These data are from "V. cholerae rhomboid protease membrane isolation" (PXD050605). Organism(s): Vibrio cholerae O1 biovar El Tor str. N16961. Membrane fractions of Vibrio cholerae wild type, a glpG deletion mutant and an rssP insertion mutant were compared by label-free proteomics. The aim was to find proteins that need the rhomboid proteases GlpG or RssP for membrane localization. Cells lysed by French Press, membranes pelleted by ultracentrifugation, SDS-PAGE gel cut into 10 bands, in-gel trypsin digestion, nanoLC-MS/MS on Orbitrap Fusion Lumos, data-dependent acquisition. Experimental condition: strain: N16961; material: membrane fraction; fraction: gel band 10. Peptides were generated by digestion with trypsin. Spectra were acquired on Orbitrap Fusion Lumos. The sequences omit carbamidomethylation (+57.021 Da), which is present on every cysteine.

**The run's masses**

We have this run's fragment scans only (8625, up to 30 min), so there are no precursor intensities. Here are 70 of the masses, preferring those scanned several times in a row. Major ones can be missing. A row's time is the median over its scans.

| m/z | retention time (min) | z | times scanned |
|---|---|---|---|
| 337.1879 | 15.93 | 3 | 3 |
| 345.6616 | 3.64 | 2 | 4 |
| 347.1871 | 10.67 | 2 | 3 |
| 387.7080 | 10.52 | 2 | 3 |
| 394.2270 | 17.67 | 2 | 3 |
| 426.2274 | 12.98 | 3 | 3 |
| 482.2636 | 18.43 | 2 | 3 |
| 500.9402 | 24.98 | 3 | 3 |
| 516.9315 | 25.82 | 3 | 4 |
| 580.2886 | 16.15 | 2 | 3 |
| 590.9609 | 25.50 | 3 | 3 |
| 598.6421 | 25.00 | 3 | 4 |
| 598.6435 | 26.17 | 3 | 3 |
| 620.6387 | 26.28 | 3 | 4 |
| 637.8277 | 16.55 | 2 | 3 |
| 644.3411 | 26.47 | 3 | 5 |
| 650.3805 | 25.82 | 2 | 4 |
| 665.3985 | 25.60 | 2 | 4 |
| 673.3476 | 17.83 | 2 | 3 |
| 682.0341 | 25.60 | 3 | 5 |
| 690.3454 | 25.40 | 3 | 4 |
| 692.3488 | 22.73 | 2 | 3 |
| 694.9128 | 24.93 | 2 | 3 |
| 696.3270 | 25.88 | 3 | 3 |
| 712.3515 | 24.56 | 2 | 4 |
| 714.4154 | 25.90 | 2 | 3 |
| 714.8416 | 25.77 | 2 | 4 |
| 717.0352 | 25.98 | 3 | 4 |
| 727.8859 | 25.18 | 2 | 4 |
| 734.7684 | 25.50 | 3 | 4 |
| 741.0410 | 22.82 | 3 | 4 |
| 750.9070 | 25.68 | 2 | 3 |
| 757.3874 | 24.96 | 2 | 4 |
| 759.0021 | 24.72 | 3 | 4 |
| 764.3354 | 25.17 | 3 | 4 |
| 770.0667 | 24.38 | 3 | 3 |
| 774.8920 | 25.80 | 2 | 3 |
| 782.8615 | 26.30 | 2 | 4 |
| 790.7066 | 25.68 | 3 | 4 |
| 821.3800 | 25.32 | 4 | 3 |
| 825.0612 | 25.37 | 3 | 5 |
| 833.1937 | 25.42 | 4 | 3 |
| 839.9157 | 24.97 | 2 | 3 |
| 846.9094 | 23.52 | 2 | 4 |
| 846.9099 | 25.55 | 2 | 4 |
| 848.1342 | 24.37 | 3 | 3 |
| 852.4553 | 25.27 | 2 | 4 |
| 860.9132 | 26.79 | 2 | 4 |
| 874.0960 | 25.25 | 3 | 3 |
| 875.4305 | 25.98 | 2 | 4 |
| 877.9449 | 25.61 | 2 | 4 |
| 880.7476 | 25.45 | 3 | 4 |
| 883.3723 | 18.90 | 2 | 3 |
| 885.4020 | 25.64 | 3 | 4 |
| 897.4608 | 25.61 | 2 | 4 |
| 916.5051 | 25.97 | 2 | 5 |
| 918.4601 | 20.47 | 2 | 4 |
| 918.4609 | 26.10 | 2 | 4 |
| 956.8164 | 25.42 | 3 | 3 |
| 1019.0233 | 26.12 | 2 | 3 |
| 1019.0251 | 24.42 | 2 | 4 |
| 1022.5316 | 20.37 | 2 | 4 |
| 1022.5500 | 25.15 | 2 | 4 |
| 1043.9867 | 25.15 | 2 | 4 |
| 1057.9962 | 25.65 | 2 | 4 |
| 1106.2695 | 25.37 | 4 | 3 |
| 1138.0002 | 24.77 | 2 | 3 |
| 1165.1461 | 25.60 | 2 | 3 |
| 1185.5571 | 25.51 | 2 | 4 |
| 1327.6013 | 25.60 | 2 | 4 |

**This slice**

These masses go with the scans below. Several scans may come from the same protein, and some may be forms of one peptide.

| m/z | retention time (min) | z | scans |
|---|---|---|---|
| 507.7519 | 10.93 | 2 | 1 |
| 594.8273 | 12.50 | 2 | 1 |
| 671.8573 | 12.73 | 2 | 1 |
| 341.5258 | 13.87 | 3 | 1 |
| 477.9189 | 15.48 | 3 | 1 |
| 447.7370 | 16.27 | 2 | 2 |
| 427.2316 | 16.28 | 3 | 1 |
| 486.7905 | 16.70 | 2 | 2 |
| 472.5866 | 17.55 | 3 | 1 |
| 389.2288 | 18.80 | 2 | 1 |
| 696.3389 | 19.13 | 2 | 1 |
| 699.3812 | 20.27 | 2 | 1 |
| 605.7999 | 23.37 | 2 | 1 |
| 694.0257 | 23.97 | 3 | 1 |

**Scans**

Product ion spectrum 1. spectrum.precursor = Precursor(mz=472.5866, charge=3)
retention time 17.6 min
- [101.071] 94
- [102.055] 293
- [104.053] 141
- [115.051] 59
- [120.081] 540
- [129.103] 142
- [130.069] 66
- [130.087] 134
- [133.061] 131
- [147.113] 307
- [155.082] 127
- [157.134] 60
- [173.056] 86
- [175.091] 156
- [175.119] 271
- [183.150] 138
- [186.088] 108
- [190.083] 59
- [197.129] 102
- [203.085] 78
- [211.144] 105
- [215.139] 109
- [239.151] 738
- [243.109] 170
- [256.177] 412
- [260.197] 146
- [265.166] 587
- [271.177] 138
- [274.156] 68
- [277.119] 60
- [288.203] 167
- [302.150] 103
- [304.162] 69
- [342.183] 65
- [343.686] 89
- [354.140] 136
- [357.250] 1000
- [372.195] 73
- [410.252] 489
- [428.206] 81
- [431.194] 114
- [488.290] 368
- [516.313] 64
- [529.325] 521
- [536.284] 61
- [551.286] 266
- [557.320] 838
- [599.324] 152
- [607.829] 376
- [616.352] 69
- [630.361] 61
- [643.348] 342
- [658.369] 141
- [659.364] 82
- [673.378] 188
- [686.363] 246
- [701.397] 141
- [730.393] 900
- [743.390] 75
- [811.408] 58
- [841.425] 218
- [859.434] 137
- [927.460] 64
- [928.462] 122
Rank 1: VRPGFEGGQMPLK
Assignment confidence: secure, 99%
Peak labels:
- [101.071] 94 imm. Q
- [102.055] 293 imm. E
- [104.053] 141 imm. M
- [115.051] 59 int(GG)
- [120.081] 540 b2-NH3 2+
- [129.103] 142 y1-H2O
- [130.069] 66 n/a
- [130.087] 134 y1-NH3
- [133.061] 131 n/a
- [147.113] 307 y1
- [155.082] 127 int(PG)
- [157.134] 60 n/a
- [173.056] 86 n/a
- [175.091] 156 n/a
- [175.119] 271 n/a
- [183.150] 138 int(PL-CO)
- [186.088] 108 int(GQ)
- [190.083] 59 n/a
- [197.129] 102 n/a
- [203.085] 78 n/a
- [211.144] 105 int(PL)
- [215.139] 109 n/a
- [239.151] 738 b2-NH3
- [243.109] 170 int(GGQ)
- [256.177] 412 b2
- [260.197] 146 y2
- [265.166] 587 n/a
- [271.177] 138 n/a
- [274.156] 68 n/a
- [277.119] 60 int(FE)
- [288.203] 167 n/a
- [302.150] 103 int(PGF)
- [304.162] 69 n/a
- [342.183] 65 int(MPL)
- [343.686] 89 b6 2+
- [354.140] 136 n/a
- [357.250] 1000 y3
- [372.195] 73 b7 2+
- [410.252] 489 b4
- [428.206] 81 n/a
- [431.194] 114 int(PGFE)
- [488.290] 368 y4
- [516.313] 64 n/a
- [529.325] 521 a5
- [536.284] 61 n/a
- [551.286] 266 n/a
- [557.320] 838 b5
- [599.324] 152 y5-NH3
- [607.829] 376 n/a
- [616.352] 69 y5
- [630.361] 61 n/a
- [643.348] 342 n/a
- [658.369] 141 a6
- [659.364] 82 n/a
- [673.378] 188 y6
- [686.363] 246 b6
- [701.397] 141 n/a
- [730.393] 900 y7
- [743.390] 75 b7
- [811.408] 58 n/a
- [841.425] 218 y8-H2O
- [859.434] 137 y8
- [927.460] 64 n/a
- [928.462] 122 b9

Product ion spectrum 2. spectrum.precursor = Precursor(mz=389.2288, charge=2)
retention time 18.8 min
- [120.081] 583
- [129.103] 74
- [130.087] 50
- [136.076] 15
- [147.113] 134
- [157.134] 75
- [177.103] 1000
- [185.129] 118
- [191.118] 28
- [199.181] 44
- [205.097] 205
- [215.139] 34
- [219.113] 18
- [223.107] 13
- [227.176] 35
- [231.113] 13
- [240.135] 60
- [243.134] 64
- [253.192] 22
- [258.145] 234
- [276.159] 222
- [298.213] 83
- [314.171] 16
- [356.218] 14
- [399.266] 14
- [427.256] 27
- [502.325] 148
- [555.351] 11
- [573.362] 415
Rank 1: GFALIEK
Assignment confidence: favoured, 65%
Peak labels:
- [120.081] 583 imm. F
- [129.103] 74 y1-H2O
- [130.087] 50 y1-NH3
- [136.076] 15 n/a
- [147.113] 134 y1
- [157.134] 75 int(AL-CO)
- [177.103] 1000 a2
- [185.129] 118 int(AL)
- [191.118] 28 int(FA-CO)
- [199.181] 44 int(LI-CO)
- [205.097] 205 b2
- [215.139] 34 int(IE-CO)
- [219.113] 18 int(FA)
- [223.107] 13 n/a
- [227.176] 35 int(LI)
- [231.113] 13 n/a
- [240.135] 60 n/a
- [243.134] 64 int(IE)
- [253.192] 22 n/a
- [258.145] 234 y2-H2O
- [276.159] 222 y2
- [298.213] 83 int(ALI)
- [314.171] 16 n/a
- [356.218] 14 int(LIE)
- [399.266] 14 n/a
- [427.256] 27 int(ALIE)
- [502.325] 148 y4
- [555.351] 11 y5-H2O
- [573.362] 415 y5

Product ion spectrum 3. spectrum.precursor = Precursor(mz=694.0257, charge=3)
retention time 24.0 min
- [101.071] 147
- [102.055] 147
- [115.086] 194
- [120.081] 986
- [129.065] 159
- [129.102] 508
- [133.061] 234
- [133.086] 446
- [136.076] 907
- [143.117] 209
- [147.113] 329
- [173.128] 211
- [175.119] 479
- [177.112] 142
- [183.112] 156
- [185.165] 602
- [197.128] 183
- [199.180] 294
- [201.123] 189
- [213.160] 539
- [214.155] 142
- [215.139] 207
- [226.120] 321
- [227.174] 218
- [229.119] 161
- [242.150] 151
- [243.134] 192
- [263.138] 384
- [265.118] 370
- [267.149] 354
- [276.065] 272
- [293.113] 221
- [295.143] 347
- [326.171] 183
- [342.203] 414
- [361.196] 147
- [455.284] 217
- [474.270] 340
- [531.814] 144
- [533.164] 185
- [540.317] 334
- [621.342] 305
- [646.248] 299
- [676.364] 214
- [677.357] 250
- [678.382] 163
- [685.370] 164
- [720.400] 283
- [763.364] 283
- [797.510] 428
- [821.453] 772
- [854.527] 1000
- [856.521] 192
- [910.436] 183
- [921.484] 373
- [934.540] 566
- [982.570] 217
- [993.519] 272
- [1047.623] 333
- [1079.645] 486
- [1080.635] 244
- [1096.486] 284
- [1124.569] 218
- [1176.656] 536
Rank 1: DCEQLLAGNPQGPLLLWR
Assignment confidence: secure, 99%
Peak labels:
- [101.071] 147 imm. Q
- [102.055] 147 imm. E
- [115.086] 194 n/a
- [120.081] 986 n/a
- [129.065] 159 n/a
- [129.102] 508 n/a
- [133.061] 234 n/a
- [133.086] 446 n/a
- [136.076] 907 n/a
- [143.117] 209 n/a
- [147.113] 329 n/a
- [173.128] 211 n/a
- [175.119] 479 y1
- [177.112] 142 n/a
- [183.112] 156 n/a
- [185.165] 602 n/a
- [197.128] 183 n/a
- [199.180] 294 n/a
- [201.123] 189 n/a
- [213.160] 539 n/a
- [214.155] 142 n/a
- [215.139] 207 n/a
- [226.120] 321 n/a
- [227.174] 218 n/a
- [229.119] 161 n/a
- [242.150] 151 int(LAG)
- [243.134] 192 n/a
- [263.138] 384 n/a
- [265.118] 370 n/a
- [267.149] 354 n/a
- [276.065] 272 b2
- [293.113] 221 n/a
- [295.143] 347 n/a
- [326.171] 183 n/a
- [342.203] 414 n/a
- [361.196] 147 y2
- [455.284] 217 n/a
- [474.270] 340 n/a
- [531.814] 144 y9-NH3 2+
- [533.164] 185 b4
- [540.317] 334 y9 2+
- [621.342] 305 n/a
- [646.248] 299 b5
- [676.364] 214 n/a
- [677.357] 250 n/a
- [678.382] 163 n/a
- [685.370] 164 n/a
- [720.400] 283 n/a
- [763.364] 283 n/a
- [797.510] 428 y6
- [821.453] 772 n/a
- [854.527] 1000 y7
- [856.521] 192 n/a
- [910.436] 183 n/a
- [921.484] 373 n/a
- [934.540] 566 n/a
- [982.570] 217 y8
- [993.519] 272 n/a
- [1047.623] 333 n/a
- [1079.645] 486 y9
- [1080.635] 244 n/a
- [1096.486] 284 n/a
- [1124.569] 218 n/a
- [1176.656] 536 y10-NH3
Further peaks fit a co-eluting peptide: LVEILTVFGAAQK/2 at m/z 694.91, with y1 147.113, b2 213.160, b3 342.203, b4 455.284, y5 474.270, y7 720.400, y8 821.453, y9 934.540, y10 1047.623

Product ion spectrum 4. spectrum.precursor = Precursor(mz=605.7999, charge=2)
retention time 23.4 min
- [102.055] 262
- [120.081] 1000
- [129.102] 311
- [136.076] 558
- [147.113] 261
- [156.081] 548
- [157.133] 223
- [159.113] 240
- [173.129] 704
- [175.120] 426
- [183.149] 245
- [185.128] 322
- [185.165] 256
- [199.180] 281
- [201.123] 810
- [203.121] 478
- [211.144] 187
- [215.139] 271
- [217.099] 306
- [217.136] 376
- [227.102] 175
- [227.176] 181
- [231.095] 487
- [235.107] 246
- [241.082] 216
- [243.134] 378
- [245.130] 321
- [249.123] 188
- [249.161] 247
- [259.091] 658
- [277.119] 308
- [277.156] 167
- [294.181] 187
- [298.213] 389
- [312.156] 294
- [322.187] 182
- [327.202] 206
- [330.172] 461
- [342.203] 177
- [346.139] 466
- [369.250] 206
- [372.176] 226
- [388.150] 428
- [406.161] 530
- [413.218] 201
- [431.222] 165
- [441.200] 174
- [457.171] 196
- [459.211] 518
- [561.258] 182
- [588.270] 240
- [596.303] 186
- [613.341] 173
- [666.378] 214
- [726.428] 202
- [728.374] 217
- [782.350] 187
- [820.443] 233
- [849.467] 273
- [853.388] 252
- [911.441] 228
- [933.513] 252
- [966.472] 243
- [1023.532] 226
Rank 1: MLLAMVDDFR
Assignment confidence: probable, 90%
Peak labels:
- [102.055] 262 n/a
- [120.081] 1000 imm. F
- [129.102] 311 n/a
- [136.076] 558 n/a
- [147.113] 261 n/a
- [156.081] 548 n/a
- [157.133] 223 n/a
- [159.113] 240 n/a
- [173.129] 704 n/a
- [175.120] 426 y1
- [183.149] 245 n/a
- [185.128] 322 n/a
- [185.165] 256 n/a
- [199.180] 281 n/a
- [201.123] 810 n/a
- [203.121] 478 n/a
- [211.144] 187 n/a
- [215.139] 271 n/a
- [217.099] 306 n/a
- [217.136] 376 a2
- [227.102] 175 n/a
- [227.176] 181 n/a
- [231.095] 487 n/a
- [235.107] 246 n/a
- [241.082] 216 n/a
- [243.134] 378 n/a
- [245.130] 321 b2
- [249.123] 188 n/a
- [249.161] 247 n/a
- [259.091] 658 n/a
- [277.119] 308 n/a
- [277.156] 167 n/a
- [294.181] 187 n/a
- [298.213] 389 n/a
- [312.156] 294 n/a
- [322.187] 182 y2
- [327.202] 206 n/a
- [330.172] 461 n/a
- [342.203] 177 n/a
- [346.139] 466 n/a
- [369.250] 206 n/a
- [372.176] 226 n/a
- [388.150] 428 n/a
- [406.161] 530 n/a
- [413.218] 201 n/a
- [431.222] 165 n/a
- [441.200] 174 n/a
- [457.171] 196 n/a
- [459.211] 518 n/a
- [561.258] 182 n/a
- [588.270] 240 n/a
- [596.303] 186 n/a
- [613.341] 173 n/a
- [666.378] 214 n/a
- [726.428] 202 n/a
- [728.374] 217 n/a
- [782.350] 187 y6
- [820.443] 233 n/a
- [849.467] 273 n/a
- [853.388] 252 y7
- [911.441] 228 n/a
- [933.513] 252 n/a
- [966.472] 243 y8
- [1023.532] 226 n/a

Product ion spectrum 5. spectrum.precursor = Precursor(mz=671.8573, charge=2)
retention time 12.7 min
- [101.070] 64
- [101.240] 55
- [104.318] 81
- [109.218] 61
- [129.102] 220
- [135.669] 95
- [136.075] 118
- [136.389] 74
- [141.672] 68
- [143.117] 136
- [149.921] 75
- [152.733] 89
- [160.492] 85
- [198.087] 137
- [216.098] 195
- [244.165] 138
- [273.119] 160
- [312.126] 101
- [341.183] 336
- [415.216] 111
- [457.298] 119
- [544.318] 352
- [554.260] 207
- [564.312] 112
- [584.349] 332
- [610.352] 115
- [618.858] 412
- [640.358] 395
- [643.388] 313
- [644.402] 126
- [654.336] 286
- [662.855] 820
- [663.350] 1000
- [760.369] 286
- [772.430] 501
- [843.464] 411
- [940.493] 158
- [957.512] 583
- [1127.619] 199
Rank 1: QSGINAEVSGRPK
Assignment confidence: secure, 99%
Peak labels:
- [101.070] 64 a1
- [101.240] 55 n/a
- [104.318] 81 n/a
- [109.218] 61 n/a
- [129.102] 220 y1-H2O
- [135.669] 95 n/a
- [136.075] 118 n/a
- [136.389] 74 n/a
- [141.672] 68 n/a
- [143.117] 136 n/a
- [149.921] 75 n/a
- [152.733] 89 n/a
- [160.492] 85 n/a
- [198.087] 137 b2-H2O
- [216.098] 195 b2
- [244.165] 138 y2
- [273.119] 160 b3
- [312.126] 101 n/a
- [341.183] 336 n/a
- [415.216] 111 n/a
- [457.298] 119 n/a
- [544.318] 352 y5
- [554.260] 207 b6-NH3
- [564.312] 112 y11 2+
- [584.349] 332 n/a
- [610.352] 115 n/a
- [618.858] 412 n/a
- [640.358] 395 n/a
- [643.388] 313 y6
- [644.402] 126 n/a
- [654.336] 286 n/a
- [662.855] 820 precursor-H2O 2+
- [663.350] 1000 precursor-NH3 2+
- [760.369] 286 n/a
- [772.430] 501 y7
- [843.464] 411 y8
- [940.493] 158 y9-NH3
- [957.512] 583 y9
- [1127.619] 199 y11

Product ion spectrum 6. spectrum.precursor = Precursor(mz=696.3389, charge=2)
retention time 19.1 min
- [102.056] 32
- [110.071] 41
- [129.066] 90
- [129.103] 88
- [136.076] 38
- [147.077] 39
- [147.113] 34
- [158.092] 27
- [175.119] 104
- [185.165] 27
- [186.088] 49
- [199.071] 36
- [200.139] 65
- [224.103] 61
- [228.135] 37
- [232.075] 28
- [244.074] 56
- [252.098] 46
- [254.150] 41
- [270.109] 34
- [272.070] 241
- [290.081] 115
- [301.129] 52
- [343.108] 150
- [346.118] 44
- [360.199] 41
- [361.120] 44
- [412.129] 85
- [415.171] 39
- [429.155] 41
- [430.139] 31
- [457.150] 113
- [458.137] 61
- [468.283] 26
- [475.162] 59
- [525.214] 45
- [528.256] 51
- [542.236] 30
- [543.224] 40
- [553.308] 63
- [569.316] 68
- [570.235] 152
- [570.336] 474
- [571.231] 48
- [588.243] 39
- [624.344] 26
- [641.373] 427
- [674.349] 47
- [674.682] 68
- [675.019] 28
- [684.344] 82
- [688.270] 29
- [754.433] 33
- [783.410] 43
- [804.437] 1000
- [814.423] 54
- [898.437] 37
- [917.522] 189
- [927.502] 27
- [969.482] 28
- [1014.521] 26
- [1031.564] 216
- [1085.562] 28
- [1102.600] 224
Rank 1: ECANIYAPLANR
Assignment confidence: secure, 99%
Peak labels:
- [102.056] 32 a1
- [110.071] 41 n/a
- [129.066] 90 n/a
- [129.103] 88 n/a
- [136.076] 38 imm. Y
- [147.077] 39 n/a
- [147.113] 34 n/a
- [158.092] 27 y1-NH3
- [175.119] 104 y1
- [185.165] 27 n/a
- [186.088] 49 int(AN)
- [199.071] 36 n/a
- [200.139] 65 int(NI-CO)
- [224.103] 61 n/a
- [228.135] 37 int(NI)
- [232.075] 28 int(CA)
- [244.074] 56 n/a
- [252.098] 46 n/a
- [254.150] 41 n/a
- [270.109] 34 n/a
- [272.070] 241 b2-H2O
- [290.081] 115 b2
- [301.129] 52 n/a
- [343.108] 150 b3-H2O
- [346.118] 44 int(CAN)
- [360.199] 41 y3
- [361.120] 44 b3
- [412.129] 85 n/a
- [415.171] 39 n/a
- [429.155] 41 n/a
- [430.139] 31 n/a
- [457.150] 113 b4-H2O
- [458.137] 61 b4-NH3
- [468.283] 26 n/a
- [475.162] 59 b4
- [525.214] 45 n/a
- [528.256] 51 n/a
- [542.236] 30 n/a
- [543.224] 40 n/a
- [553.308] 63 y5-NH3
- [569.316] 68 n/a
- [570.235] 152 b5-H2O
- [570.336] 474 y5
- [571.231] 48 n/a
- [588.243] 39 b5
- [624.344] 26 y6-NH3
- [641.373] 427 y6
- [674.349] 47 n/a
- [674.682] 68 n/a
- [675.019] 28 n/a
- [684.344] 82 n/a
- [688.270] 29 n/a
- [754.433] 33 n/a
- [783.410] 43 n/a
- [804.437] 1000 y7
- [814.423] 54 n/a
- [898.437] 37 n/a
- [917.522] 189 y8
- [927.502] 27 n/a
- [969.482] 28 n/a
- [1014.521] 26 n/a
- [1031.564] 216 y9
- [1085.562] 28 n/a
- [1102.600] 224 y10

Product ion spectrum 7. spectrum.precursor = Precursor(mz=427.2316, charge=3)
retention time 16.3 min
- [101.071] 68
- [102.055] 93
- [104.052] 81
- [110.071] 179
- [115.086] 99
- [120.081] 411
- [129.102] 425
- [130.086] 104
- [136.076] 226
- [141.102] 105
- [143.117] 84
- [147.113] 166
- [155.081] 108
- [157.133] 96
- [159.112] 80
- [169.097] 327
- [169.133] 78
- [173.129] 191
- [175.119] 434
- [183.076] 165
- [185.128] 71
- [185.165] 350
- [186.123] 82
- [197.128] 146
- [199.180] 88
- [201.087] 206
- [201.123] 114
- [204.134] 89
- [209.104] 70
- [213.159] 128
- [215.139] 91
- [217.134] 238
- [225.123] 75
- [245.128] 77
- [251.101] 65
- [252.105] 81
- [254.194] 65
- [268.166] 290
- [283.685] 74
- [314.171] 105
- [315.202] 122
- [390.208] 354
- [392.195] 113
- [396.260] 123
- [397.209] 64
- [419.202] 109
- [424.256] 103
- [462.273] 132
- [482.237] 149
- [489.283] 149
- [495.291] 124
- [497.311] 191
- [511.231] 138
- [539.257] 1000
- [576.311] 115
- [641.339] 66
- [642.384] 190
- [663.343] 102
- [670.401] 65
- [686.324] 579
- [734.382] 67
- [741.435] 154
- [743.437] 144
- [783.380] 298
Rank 1: TKPAVPFGGSYR
Assignment confidence: probable, 90%
Peak labels:
- [101.071] 68 n/a
- [102.055] 93 n/a
- [104.052] 81 n/a
- [110.071] 179 n/a
- [115.086] 99 n/a
- [120.081] 411 imm. F
- [129.102] 425 n/a
- [130.086] 104 n/a
- [136.076] 226 imm. Y
- [141.102] 105 n/a
- [143.117] 84 n/a
- [147.113] 166 n/a
- [155.081] 108 n/a
- [157.133] 96 n/a
- [159.112] 80 n/a
- [169.097] 327 n/a
- [169.133] 78 n/a
- [173.129] 191 n/a
- [175.119] 434 y1
- [183.076] 165 n/a
- [185.128] 71 n/a
- [185.165] 350 n/a
- [186.123] 82 n/a
- [197.128] 146 n/a
- [199.180] 88 n/a
- [201.087] 206 n/a
- [201.123] 114 n/a
- [204.134] 89 n/a
- [209.104] 70 n/a
- [213.159] 128 n/a
- [215.139] 91 n/a
- [217.134] 238 n/a
- [225.123] 75 n/a
- [245.128] 77 n/a
- [251.101] 65 n/a
- [252.105] 81 n/a
- [254.194] 65 n/a
- [268.166] 290 int(PAV)
- [283.685] 74 n/a
- [314.171] 105 n/a
- [315.202] 122 n/a
- [390.208] 354 n/a
- [392.195] 113 y7 2+
- [396.260] 123 int(KPAV)
- [397.209] 64 n/a
- [419.202] 109 n/a
- [424.256] 103 n/a
- [462.273] 132 n/a
- [482.237] 149 y4
- [489.283] 149 n/a
- [495.291] 124 n/a
- [497.311] 191 b5
- [511.231] 138 n/a
- [539.257] 1000 y5
- [576.311] 115 n/a
- [641.339] 66 n/a
- [642.384] 190 n/a
- [663.343] 102 n/a
- [670.401] 65 n/a
- [686.324] 579 y6
- [734.382] 67 n/a
- [741.435] 154 b7
- [743.437] 144 n/a
- [783.380] 298 y7

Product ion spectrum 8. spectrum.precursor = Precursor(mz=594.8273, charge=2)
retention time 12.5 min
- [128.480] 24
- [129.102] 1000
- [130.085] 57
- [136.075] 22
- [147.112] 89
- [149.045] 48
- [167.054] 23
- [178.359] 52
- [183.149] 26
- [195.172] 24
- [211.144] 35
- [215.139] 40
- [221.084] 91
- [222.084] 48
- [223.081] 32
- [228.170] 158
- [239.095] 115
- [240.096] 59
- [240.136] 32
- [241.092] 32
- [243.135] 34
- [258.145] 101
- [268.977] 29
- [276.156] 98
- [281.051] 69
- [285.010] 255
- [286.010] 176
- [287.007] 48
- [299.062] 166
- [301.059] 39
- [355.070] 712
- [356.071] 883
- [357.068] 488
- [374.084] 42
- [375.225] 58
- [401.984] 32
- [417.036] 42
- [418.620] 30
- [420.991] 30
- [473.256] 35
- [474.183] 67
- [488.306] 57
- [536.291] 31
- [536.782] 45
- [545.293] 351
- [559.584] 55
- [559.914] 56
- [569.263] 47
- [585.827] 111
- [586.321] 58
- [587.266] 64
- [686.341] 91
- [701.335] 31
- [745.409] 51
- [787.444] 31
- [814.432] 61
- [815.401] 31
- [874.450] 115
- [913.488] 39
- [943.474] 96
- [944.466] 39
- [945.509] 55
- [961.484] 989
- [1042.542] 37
Rank 1: VKSEQELVEK
Assignment confidence: secure, 99%
Peak labels:
- [128.480] 24 n/a
- [129.102] 1000 y1-H2O
- [130.085] 57 y1-NH3
- [136.075] 22 n/a
- [147.112] 89 y1
- [149.045] 48 n/a
- [167.054] 23 n/a
- [178.359] 52 n/a
- [183.149] 26 n/a
- [195.172] 24 n/a
- [211.144] 35 b2-NH3
- [215.139] 40 n/a
- [221.084] 91 n/a
- [222.084] 48 n/a
- [223.081] 32 n/a
- [228.170] 158 b2
- [239.095] 115 n/a
- [240.096] 59 n/a
- [240.136] 32 n/a
- [241.092] 32 n/a
- [243.135] 34 n/a
- [258.145] 101 y2-H2O
- [268.977] 29 n/a
- [276.156] 98 y2
- [281.051] 69 n/a
- [285.010] 255 n/a
- [286.010] 176 n/a
- [287.007] 48 n/a
- [299.062] 166 n/a
- [301.059] 39 n/a
- [355.070] 712 n/a
- [356.071] 883 n/a
- [357.068] 488 n/a
- [374.084] 42 n/a
- [375.225] 58 y3
- [401.984] 32 n/a
- [417.036] 42 n/a
- [418.620] 30 n/a
- [420.991] 30 n/a
- [473.256] 35 n/a
- [474.183] 67 int(SEQE)
- [488.306] 57 y4
- [536.291] 31 y9-H2O 2+
- [536.782] 45 y9-NH3 2+
- [545.293] 351 y9 2+
- [559.584] 55 n/a
- [559.914] 56 n/a
- [569.263] 47 n/a
- [585.827] 111 precursor-H2O 2+
- [586.321] 58 precursor-NH3 2+
- [587.266] 64 n/a
- [686.341] 91 n/a
- [701.335] 31 b6
- [745.409] 51 y6
- [787.444] 31 n/a
- [814.432] 61 b7
- [815.401] 31 n/a
- [874.450] 115 y7
- [913.488] 39 b8
- [943.474] 96 y8-H2O
- [944.466] 39 y8-NH3
- [945.509] 55 n/a
- [961.484] 989 y8
- [1042.542] 37 b9

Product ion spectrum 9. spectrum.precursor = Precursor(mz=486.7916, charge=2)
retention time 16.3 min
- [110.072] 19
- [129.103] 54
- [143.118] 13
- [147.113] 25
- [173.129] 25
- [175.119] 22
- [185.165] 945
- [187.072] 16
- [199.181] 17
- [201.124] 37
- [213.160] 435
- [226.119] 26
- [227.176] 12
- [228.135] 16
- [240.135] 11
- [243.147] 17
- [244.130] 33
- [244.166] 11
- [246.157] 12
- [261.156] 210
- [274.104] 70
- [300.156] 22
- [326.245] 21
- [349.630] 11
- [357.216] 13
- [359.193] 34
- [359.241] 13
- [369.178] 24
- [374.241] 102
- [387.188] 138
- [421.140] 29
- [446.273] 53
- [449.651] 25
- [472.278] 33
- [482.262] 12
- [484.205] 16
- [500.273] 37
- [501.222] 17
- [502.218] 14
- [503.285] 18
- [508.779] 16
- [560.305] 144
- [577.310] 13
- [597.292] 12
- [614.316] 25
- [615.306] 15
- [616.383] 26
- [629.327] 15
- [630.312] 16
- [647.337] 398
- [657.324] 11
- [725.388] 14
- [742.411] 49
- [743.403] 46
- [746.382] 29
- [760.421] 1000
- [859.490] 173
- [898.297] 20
Rank 1: IVLSGEINK
Assignment confidence: secure, 99%
Peak labels:
- [110.072] 19 n/a
- [129.103] 54 y1-H2O
- [143.118] 13 n/a
- [147.113] 25 y1
- [173.129] 25 int(LS-CO)
- [175.119] 22 n/a
- [185.165] 945 a2
- [187.072] 16 int(GE)
- [199.181] 17 n/a
- [201.124] 37 int(LS)
- [213.160] 435 b2
- [226.119] 26 n/a
- [227.176] 12 n/a
- [228.135] 16 int(IN)
- [240.135] 11 n/a
- [243.147] 17 y2-H2O
- [244.130] 33 y2-NH3
- [244.166] 11 n/a
- [246.157] 12 n/a
- [261.156] 210 y2
- [274.104] 70 int(SGE)
- [300.156] 22 int(GEI)
- [326.245] 21 b3
- [349.630] 11 n/a
- [357.216] 13 y3-NH3
- [359.193] 34 n/a
- [359.241] 13 n/a
- [369.178] 24 n/a
- [374.241] 102 y3
- [387.188] 138 int(LSGE)
- [421.140] 29 n/a
- [446.273] 53 n/a
- [449.651] 25 n/a
- [472.278] 33 n/a
- [482.262] 12 n/a
- [484.205] 16 n/a
- [500.273] 37 n/a
- [501.222] 17 n/a
- [502.218] 14 n/a
- [503.285] 18 y4
- [508.779] 16 n/a
- [560.305] 144 y5
- [577.310] 13 n/a
- [597.292] 12 n/a
- [614.316] 25 n/a
- [615.306] 15 n/a
- [616.383] 26 n/a
- [629.327] 15 y6-H2O
- [630.312] 16 y6-NH3
- [647.337] 398 y6
- [657.324] 11 n/a
- [725.388] 14 n/a
- [742.411] 49 y7-H2O
- [743.403] 46 n/a
- [746.382] 29 n/a
- [760.421] 1000 y7
- [859.490] 173 y8
- [898.297] 20 n/a

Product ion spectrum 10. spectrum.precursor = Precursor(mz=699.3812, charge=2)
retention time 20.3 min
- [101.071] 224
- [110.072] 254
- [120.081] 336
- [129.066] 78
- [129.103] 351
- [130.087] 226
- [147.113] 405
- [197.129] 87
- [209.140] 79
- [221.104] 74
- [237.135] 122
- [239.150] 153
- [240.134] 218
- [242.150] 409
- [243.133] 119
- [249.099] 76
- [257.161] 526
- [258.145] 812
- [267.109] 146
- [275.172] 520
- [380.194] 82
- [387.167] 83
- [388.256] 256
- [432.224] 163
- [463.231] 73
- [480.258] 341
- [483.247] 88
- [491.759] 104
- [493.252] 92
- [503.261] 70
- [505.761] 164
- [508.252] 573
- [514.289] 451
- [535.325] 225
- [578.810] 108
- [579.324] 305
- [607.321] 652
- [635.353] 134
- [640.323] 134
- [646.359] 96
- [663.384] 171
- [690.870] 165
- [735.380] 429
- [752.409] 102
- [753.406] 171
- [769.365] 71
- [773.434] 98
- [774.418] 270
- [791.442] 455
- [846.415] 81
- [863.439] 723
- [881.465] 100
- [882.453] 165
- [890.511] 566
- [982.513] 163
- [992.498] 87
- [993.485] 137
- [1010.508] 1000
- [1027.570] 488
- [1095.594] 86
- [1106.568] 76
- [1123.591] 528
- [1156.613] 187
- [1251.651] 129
Rank 1: GALEHVQQFIQK
Assignment confidence: secure, 99%
Peak labels:
- [101.071] 224 a2
- [110.072] 254 imm. H
- [120.081] 336 imm. F
- [129.066] 78 b2
- [129.103] 351 y1-H2O
- [130.087] 226 y1-NH3
- [147.113] 405 y1
- [197.129] 87 n/a
- [209.140] 79 int(HV-CO)
- [221.104] 74 n/a
- [237.135] 122 int(HV)
- [239.150] 153 n/a
- [240.134] 218 n/a
- [242.150] 409 b3
- [243.133] 119 int(LE)
- [249.099] 76 int(EH-H2O)
- [257.161] 526 y2-H2O
- [258.145] 812 y2-NH3
- [267.109] 146 int(EH)
- [275.172] 520 y2
- [380.194] 82 int(LEH)
- [387.167] 83 n/a
- [388.256] 256 y3
- [432.224] 163 b8 2+
- [463.231] 73 n/a
- [480.258] 341 a5
- [483.247] 88 n/a
- [491.759] 104 n/a
- [493.252] 92 int(HVQQ)
- [503.261] 70 int(VQQF)
- [505.761] 164 b9 2+
- [508.252] 573 b5
- [514.289] 451 y8 2+
- [535.325] 225 y4
- [578.810] 108 y9 2+
- [579.324] 305 a6
- [607.321] 652 b6
- [635.353] 134 y10 2+
- [640.323] 134 n/a
- [646.359] 96 y5-NH3
- [663.384] 171 y5
- [690.870] 165 precursor-NH3 2+
- [735.380] 429 b7
- [752.409] 102 n/a
- [753.406] 171 n/a
- [769.365] 71 n/a
- [773.434] 98 n/a
- [774.418] 270 y6-NH3
- [791.442] 455 y6
- [846.415] 81 b8-NH3
- [863.439] 723 b8
- [881.465] 100 n/a
- [882.453] 165 n/a
- [890.511] 566 y7
- [982.513] 163 a9
- [992.498] 87 b9-H2O
- [993.485] 137 b9-NH3
- [1010.508] 1000 b9
- [1027.570] 488 y8
- [1095.594] 86 a10
- [1106.568] 76 b10-NH3
- [1123.591] 528 b10
- [1156.613] 187 y9
- [1251.651] 129 b11

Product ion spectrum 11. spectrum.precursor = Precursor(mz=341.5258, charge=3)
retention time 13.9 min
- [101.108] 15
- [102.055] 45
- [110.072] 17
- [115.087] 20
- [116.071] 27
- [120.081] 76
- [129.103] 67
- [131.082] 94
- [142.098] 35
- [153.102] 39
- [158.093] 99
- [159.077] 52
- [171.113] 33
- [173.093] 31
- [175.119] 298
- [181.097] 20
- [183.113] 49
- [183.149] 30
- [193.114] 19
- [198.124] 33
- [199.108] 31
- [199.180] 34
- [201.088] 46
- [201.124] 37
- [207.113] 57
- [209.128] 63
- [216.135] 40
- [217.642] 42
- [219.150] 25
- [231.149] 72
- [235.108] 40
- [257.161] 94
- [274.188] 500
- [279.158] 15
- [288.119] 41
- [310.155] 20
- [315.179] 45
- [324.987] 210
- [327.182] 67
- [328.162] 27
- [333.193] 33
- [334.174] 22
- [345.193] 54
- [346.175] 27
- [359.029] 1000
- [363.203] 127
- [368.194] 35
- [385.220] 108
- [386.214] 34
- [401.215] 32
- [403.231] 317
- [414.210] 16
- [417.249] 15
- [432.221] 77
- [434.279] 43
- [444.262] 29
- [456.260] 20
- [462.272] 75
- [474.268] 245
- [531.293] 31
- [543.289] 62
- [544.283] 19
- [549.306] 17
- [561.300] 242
Rank 1: KSFVSAEVR
Assignment confidence: secure, 99%
Peak labels:
- [101.108] 15 a1
- [102.055] 45 imm. E
- [110.072] 17 n/a
- [115.087] 20 n/a
- [116.071] 27 n/a
- [120.081] 76 imm. F
- [129.103] 67 n/a
- [131.082] 94 int(SA-CO)
- [142.098] 35 n/a
- [153.102] 39 n/a
- [158.093] 99 y1-NH3
- [159.077] 52 int(SA)
- [171.113] 33 n/a
- [173.093] 31 int(AE-CO)
- [175.119] 298 y1
- [181.097] 20 n/a
- [183.113] 49 n/a
- [183.149] 30 n/a
- [193.114] 19 y3-H2O 2+
- [198.124] 33 b2-H2O
- [199.108] 31 b2-NH3
- [199.180] 34 n/a
- [201.088] 46 int(AE)
- [201.124] 37 n/a
- [207.113] 57 int(SF-CO)
- [209.128] 63 n/a
- [216.135] 40 b2
- [217.642] 42 n/a
- [219.150] 25 n/a
- [231.149] 72 n/a
- [235.108] 40 int(SF)
- [257.161] 94 y2-NH3
- [274.188] 500 y2
- [279.158] 15 n/a
- [288.119] 41 int(SAE)
- [310.155] 20 n/a
- [315.179] 45 n/a
- [324.987] 210 n/a
- [327.182] 67 n/a
- [328.162] 27 n/a
- [333.193] 33 n/a
- [334.174] 22 int(SFV)
- [345.193] 54 b3-H2O
- [346.175] 27 b3-NH3
- [359.029] 1000 n/a
- [363.203] 127 b3
- [368.194] 35 n/a
- [385.220] 108 y3-H2O
- [386.214] 34 n/a
- [401.215] 32 n/a
- [403.231] 317 y3
- [414.210] 16 n/a
- [417.249] 15 n/a
- [432.221] 77 n/a
- [434.279] 43 a4
- [444.262] 29 b4-H2O
- [456.260] 20 y4-H2O
- [462.272] 75 b4
- [474.268] 245 y4
- [531.293] 31 b5-H2O
- [543.289] 62 y5-H2O
- [544.283] 19 n/a
- [549.306] 17 b5
- [561.300] 242 y5

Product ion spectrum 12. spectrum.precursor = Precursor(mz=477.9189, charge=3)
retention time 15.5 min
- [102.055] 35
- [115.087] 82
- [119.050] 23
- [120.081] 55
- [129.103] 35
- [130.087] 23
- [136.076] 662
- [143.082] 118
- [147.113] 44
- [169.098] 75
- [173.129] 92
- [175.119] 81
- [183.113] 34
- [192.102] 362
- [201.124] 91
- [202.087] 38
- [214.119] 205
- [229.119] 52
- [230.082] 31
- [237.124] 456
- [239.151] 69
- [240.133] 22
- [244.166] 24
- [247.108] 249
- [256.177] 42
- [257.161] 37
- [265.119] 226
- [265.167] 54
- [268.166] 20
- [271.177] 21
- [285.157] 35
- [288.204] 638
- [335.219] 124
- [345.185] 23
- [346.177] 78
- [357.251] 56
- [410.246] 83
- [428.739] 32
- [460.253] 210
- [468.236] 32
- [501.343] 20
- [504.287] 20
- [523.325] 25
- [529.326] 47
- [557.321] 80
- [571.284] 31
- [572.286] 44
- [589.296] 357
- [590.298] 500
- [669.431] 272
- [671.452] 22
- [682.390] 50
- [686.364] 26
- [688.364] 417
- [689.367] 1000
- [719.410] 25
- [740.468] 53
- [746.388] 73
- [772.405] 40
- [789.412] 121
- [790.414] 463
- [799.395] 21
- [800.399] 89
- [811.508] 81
Relative to scan 1, the neutral mass is about 16.00 Da heavier. The peaks in common include that scan's b2, b5, b6, y1 and y3. Shifted by that mass: that scan's y4 to 504.287, y6 to 689.367, y7 to 746.388.
Rank 1: VRPGFEGGQM[Oxidation]PLK
Assignment confidence: secure, 99%
Peak labels:
- [102.055] 35 imm. E
- [115.087] 82 n/a
- [119.050] 23 n/a
- [120.081] 55 imm. F
- [129.103] 35 y1-H2O
- [130.087] 23 y1-NH3
- [136.076] 662 n/a
- [143.082] 118 n/a
- [147.113] 44 y1
- [169.098] 75 n/a
- [173.129] 92 n/a
- [175.119] 81 n/a
- [183.113] 34 n/a
- [192.102] 362 n/a
- [201.124] 91 n/a
- [202.087] 38 n/a
- [214.119] 205 n/a
- [229.119] 52 n/a
- [230.082] 31 n/a
- [237.124] 456 n/a
- [239.151] 69 b2-NH3
- [240.133] 22 n/a
- [244.166] 24 n/a
- [247.108] 249 n/a
- [256.177] 42 b2
- [257.161] 37 n/a
- [265.119] 226 n/a
- [265.167] 54 n/a
- [268.166] 20 n/a
- [271.177] 21 n/a
- [285.157] 35 n/a
- [288.204] 638 n/a
- [335.219] 124 b3-H2O
- [345.185] 23 y6 2+
- [346.177] 78 n/a
- [357.251] 56 y3
- [410.246] 83 n/a
- [428.739] 32 n/a
- [460.253] 210 n/a
- [468.236] 32 n/a
- [501.343] 20 n/a
- [504.287] 20 y4
- [523.325] 25 n/a
- [529.326] 47 a5
- [557.321] 80 b5
- [571.284] 31 n/a
- [572.286] 44 n/a
- [589.296] 357 n/a
- [590.298] 500 n/a
- [669.431] 272 n/a
- [671.452] 22 n/a
- [682.390] 50 y7-CH4SO
- [686.364] 26 b6
- [688.364] 417 n/a
- [689.367] 1000 y6
- [719.410] 25 n/a
- [740.468] 53 n/a
- [746.388] 73 y7
- [772.405] 40 n/a
- [789.412] 121 n/a
- [790.414] 463 n/a
- [799.395] 21 n/a
- [800.399] 89 b8
- [811.508] 81 n/a
Further peaks fit a co-eluting peptide: YTVEGDLR/2 at m/z 476.74, with y1 175.119, b2 265.119, y2 288.204, y4 460.253, y5 589.296, y6 688.364, y7 789.412

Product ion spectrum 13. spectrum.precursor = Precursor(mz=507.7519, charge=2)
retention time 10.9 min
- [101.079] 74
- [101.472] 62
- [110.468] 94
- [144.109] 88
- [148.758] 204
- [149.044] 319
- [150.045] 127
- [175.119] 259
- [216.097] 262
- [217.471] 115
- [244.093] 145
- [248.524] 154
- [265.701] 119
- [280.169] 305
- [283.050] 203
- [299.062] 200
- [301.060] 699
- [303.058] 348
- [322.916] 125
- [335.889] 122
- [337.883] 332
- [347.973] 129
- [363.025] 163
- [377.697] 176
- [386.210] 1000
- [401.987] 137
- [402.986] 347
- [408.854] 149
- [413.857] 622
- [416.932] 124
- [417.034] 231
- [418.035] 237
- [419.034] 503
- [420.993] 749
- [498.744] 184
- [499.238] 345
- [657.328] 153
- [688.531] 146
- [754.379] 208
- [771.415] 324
Rank 1: unidentified

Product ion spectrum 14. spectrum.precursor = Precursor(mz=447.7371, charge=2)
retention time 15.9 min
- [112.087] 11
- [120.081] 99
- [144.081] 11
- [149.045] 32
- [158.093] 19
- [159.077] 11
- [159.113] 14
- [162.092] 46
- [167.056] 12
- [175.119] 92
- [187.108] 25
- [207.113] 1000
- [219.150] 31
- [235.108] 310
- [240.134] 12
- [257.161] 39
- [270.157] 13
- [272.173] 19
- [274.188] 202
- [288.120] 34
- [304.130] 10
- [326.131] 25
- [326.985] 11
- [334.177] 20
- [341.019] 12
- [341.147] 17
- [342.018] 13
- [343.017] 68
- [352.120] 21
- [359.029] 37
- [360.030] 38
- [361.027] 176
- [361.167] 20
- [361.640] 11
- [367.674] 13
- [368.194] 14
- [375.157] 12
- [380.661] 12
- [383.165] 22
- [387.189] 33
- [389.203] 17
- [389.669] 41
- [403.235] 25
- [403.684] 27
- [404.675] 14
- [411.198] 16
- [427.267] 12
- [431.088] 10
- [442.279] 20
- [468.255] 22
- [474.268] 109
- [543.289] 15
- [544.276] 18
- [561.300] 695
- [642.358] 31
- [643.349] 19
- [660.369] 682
Compared with scan 11, this peptide measures about 128.10 Da lighter. Recurring here: that scan's y1, y2, y3, y4 and y5. Shifted by that mass: that scan's b3 to 235.108 (b2 here), b4 to 334.177 (b3 here).
Rank 1: SFVSAEVR
Assignment confidence: secure, 99%
Peak labels:
- [112.087] 11 imm. R-NH3
- [120.081] 99 imm. F
- [144.081] 11 n/a
- [149.045] 32 n/a
- [158.093] 19 y1-NH3
- [159.077] 11 int(SA)
- [159.113] 14 int(VS-CO)
- [162.092] 46 n/a
- [167.056] 12 n/a
- [175.119] 92 y1
- [187.108] 25 int(VS)
- [207.113] 1000 a2
- [219.150] 31 n/a
- [235.108] 310 b2
- [240.134] 12 n/a
- [257.161] 39 y2-NH3
- [270.157] 13 n/a
- [272.173] 19 n/a
- [274.188] 202 y2
- [288.120] 34 int(SAE)
- [304.130] 10 n/a
- [326.131] 25 n/a
- [326.985] 11 n/a
- [334.177] 20 b3
- [341.019] 12 n/a
- [341.147] 17 n/a
- [342.018] 13 n/a
- [343.017] 68 n/a
- [352.120] 21 n/a
- [359.029] 37 n/a
- [360.030] 38 n/a
- [361.027] 176 n/a
- [361.167] 20 n/a
- [361.640] 11 n/a
- [367.674] 13 n/a
- [368.194] 14 n/a
- [375.157] 12 n/a
- [380.661] 12 n/a
- [383.165] 22 n/a
- [387.189] 33 int(VSAE)
- [389.203] 17 n/a
- [389.669] 41 n/a
- [403.235] 25 y3
- [403.684] 27 n/a
- [404.675] 14 n/a
- [411.198] 16 n/a
- [427.267] 12 n/a
- [431.088] 10 n/a
- [442.279] 20 n/a
- [468.255] 22 n/a
- [474.268] 109 y4
- [543.289] 15 y5-H2O
- [544.276] 18 y5-NH3
- [561.300] 695 y5
- [642.358] 31 y6-H2O
- [643.349] 19 y6-NH3
- [660.369] 682 y6

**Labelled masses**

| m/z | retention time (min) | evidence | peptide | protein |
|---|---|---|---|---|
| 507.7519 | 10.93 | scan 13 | no label | - |
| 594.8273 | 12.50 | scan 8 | VKSEQELVEK | hldE |
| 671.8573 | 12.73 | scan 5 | QSGINAEVSGRPK | GTP pyrophosphokinase (H9L4Q9) |
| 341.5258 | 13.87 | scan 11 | KSFVSAEVR | rplO |
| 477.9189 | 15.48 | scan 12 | VRPGFEGGQM[Oxidation]PLK | rplO |
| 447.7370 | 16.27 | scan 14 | SFVSAEVR | rplO |
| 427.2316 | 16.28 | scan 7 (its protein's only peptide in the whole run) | TKPAVPFGGSYR | glgC1 (rests on one peptide) |
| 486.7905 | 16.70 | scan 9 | IVLSGEINK | rplO |
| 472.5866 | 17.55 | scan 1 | VRPGFEGGQMPLK | rplO |
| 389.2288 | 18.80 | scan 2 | GFALIEK (uncertain) | hldE, if the peptide is right |
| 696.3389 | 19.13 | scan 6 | ECANIYAPLANR | GTP pyrophosphokinase (H9L4Q9) |
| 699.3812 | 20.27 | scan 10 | GALEHVQQFIQK | hldE |
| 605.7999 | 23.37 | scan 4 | MLLAMVDDFR | GTP pyrophosphokinase (H9L4Q9) |
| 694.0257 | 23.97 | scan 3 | DCEQLLAGNPQGPLLLWR | GTP pyrophosphokinase (H9L4Q9) |

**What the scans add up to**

- Scans 1, 9, 11, 12 and 14: 4 peptides of Large ribosomal subunit protein uL15 (rplO, Q9KP03). These scans cover residues 46-58, 70-78 and 110-118 of its 144 residues.
- Scans 3, 4, 5 and 6: 4 peptides of GTP pyrophosphokinase (VC_2451, H9L4Q9). These scans cover residues 40-57, 137-146, 176-187 and 241-253 of its 738 residues.
- Scans 8 and 10: 2 peptides of Bifunctional protein HldE (hldE, A5F5J2). These scans cover residues 155-166 and 206-215 of its 476 residues. Scan 2 may belong here too.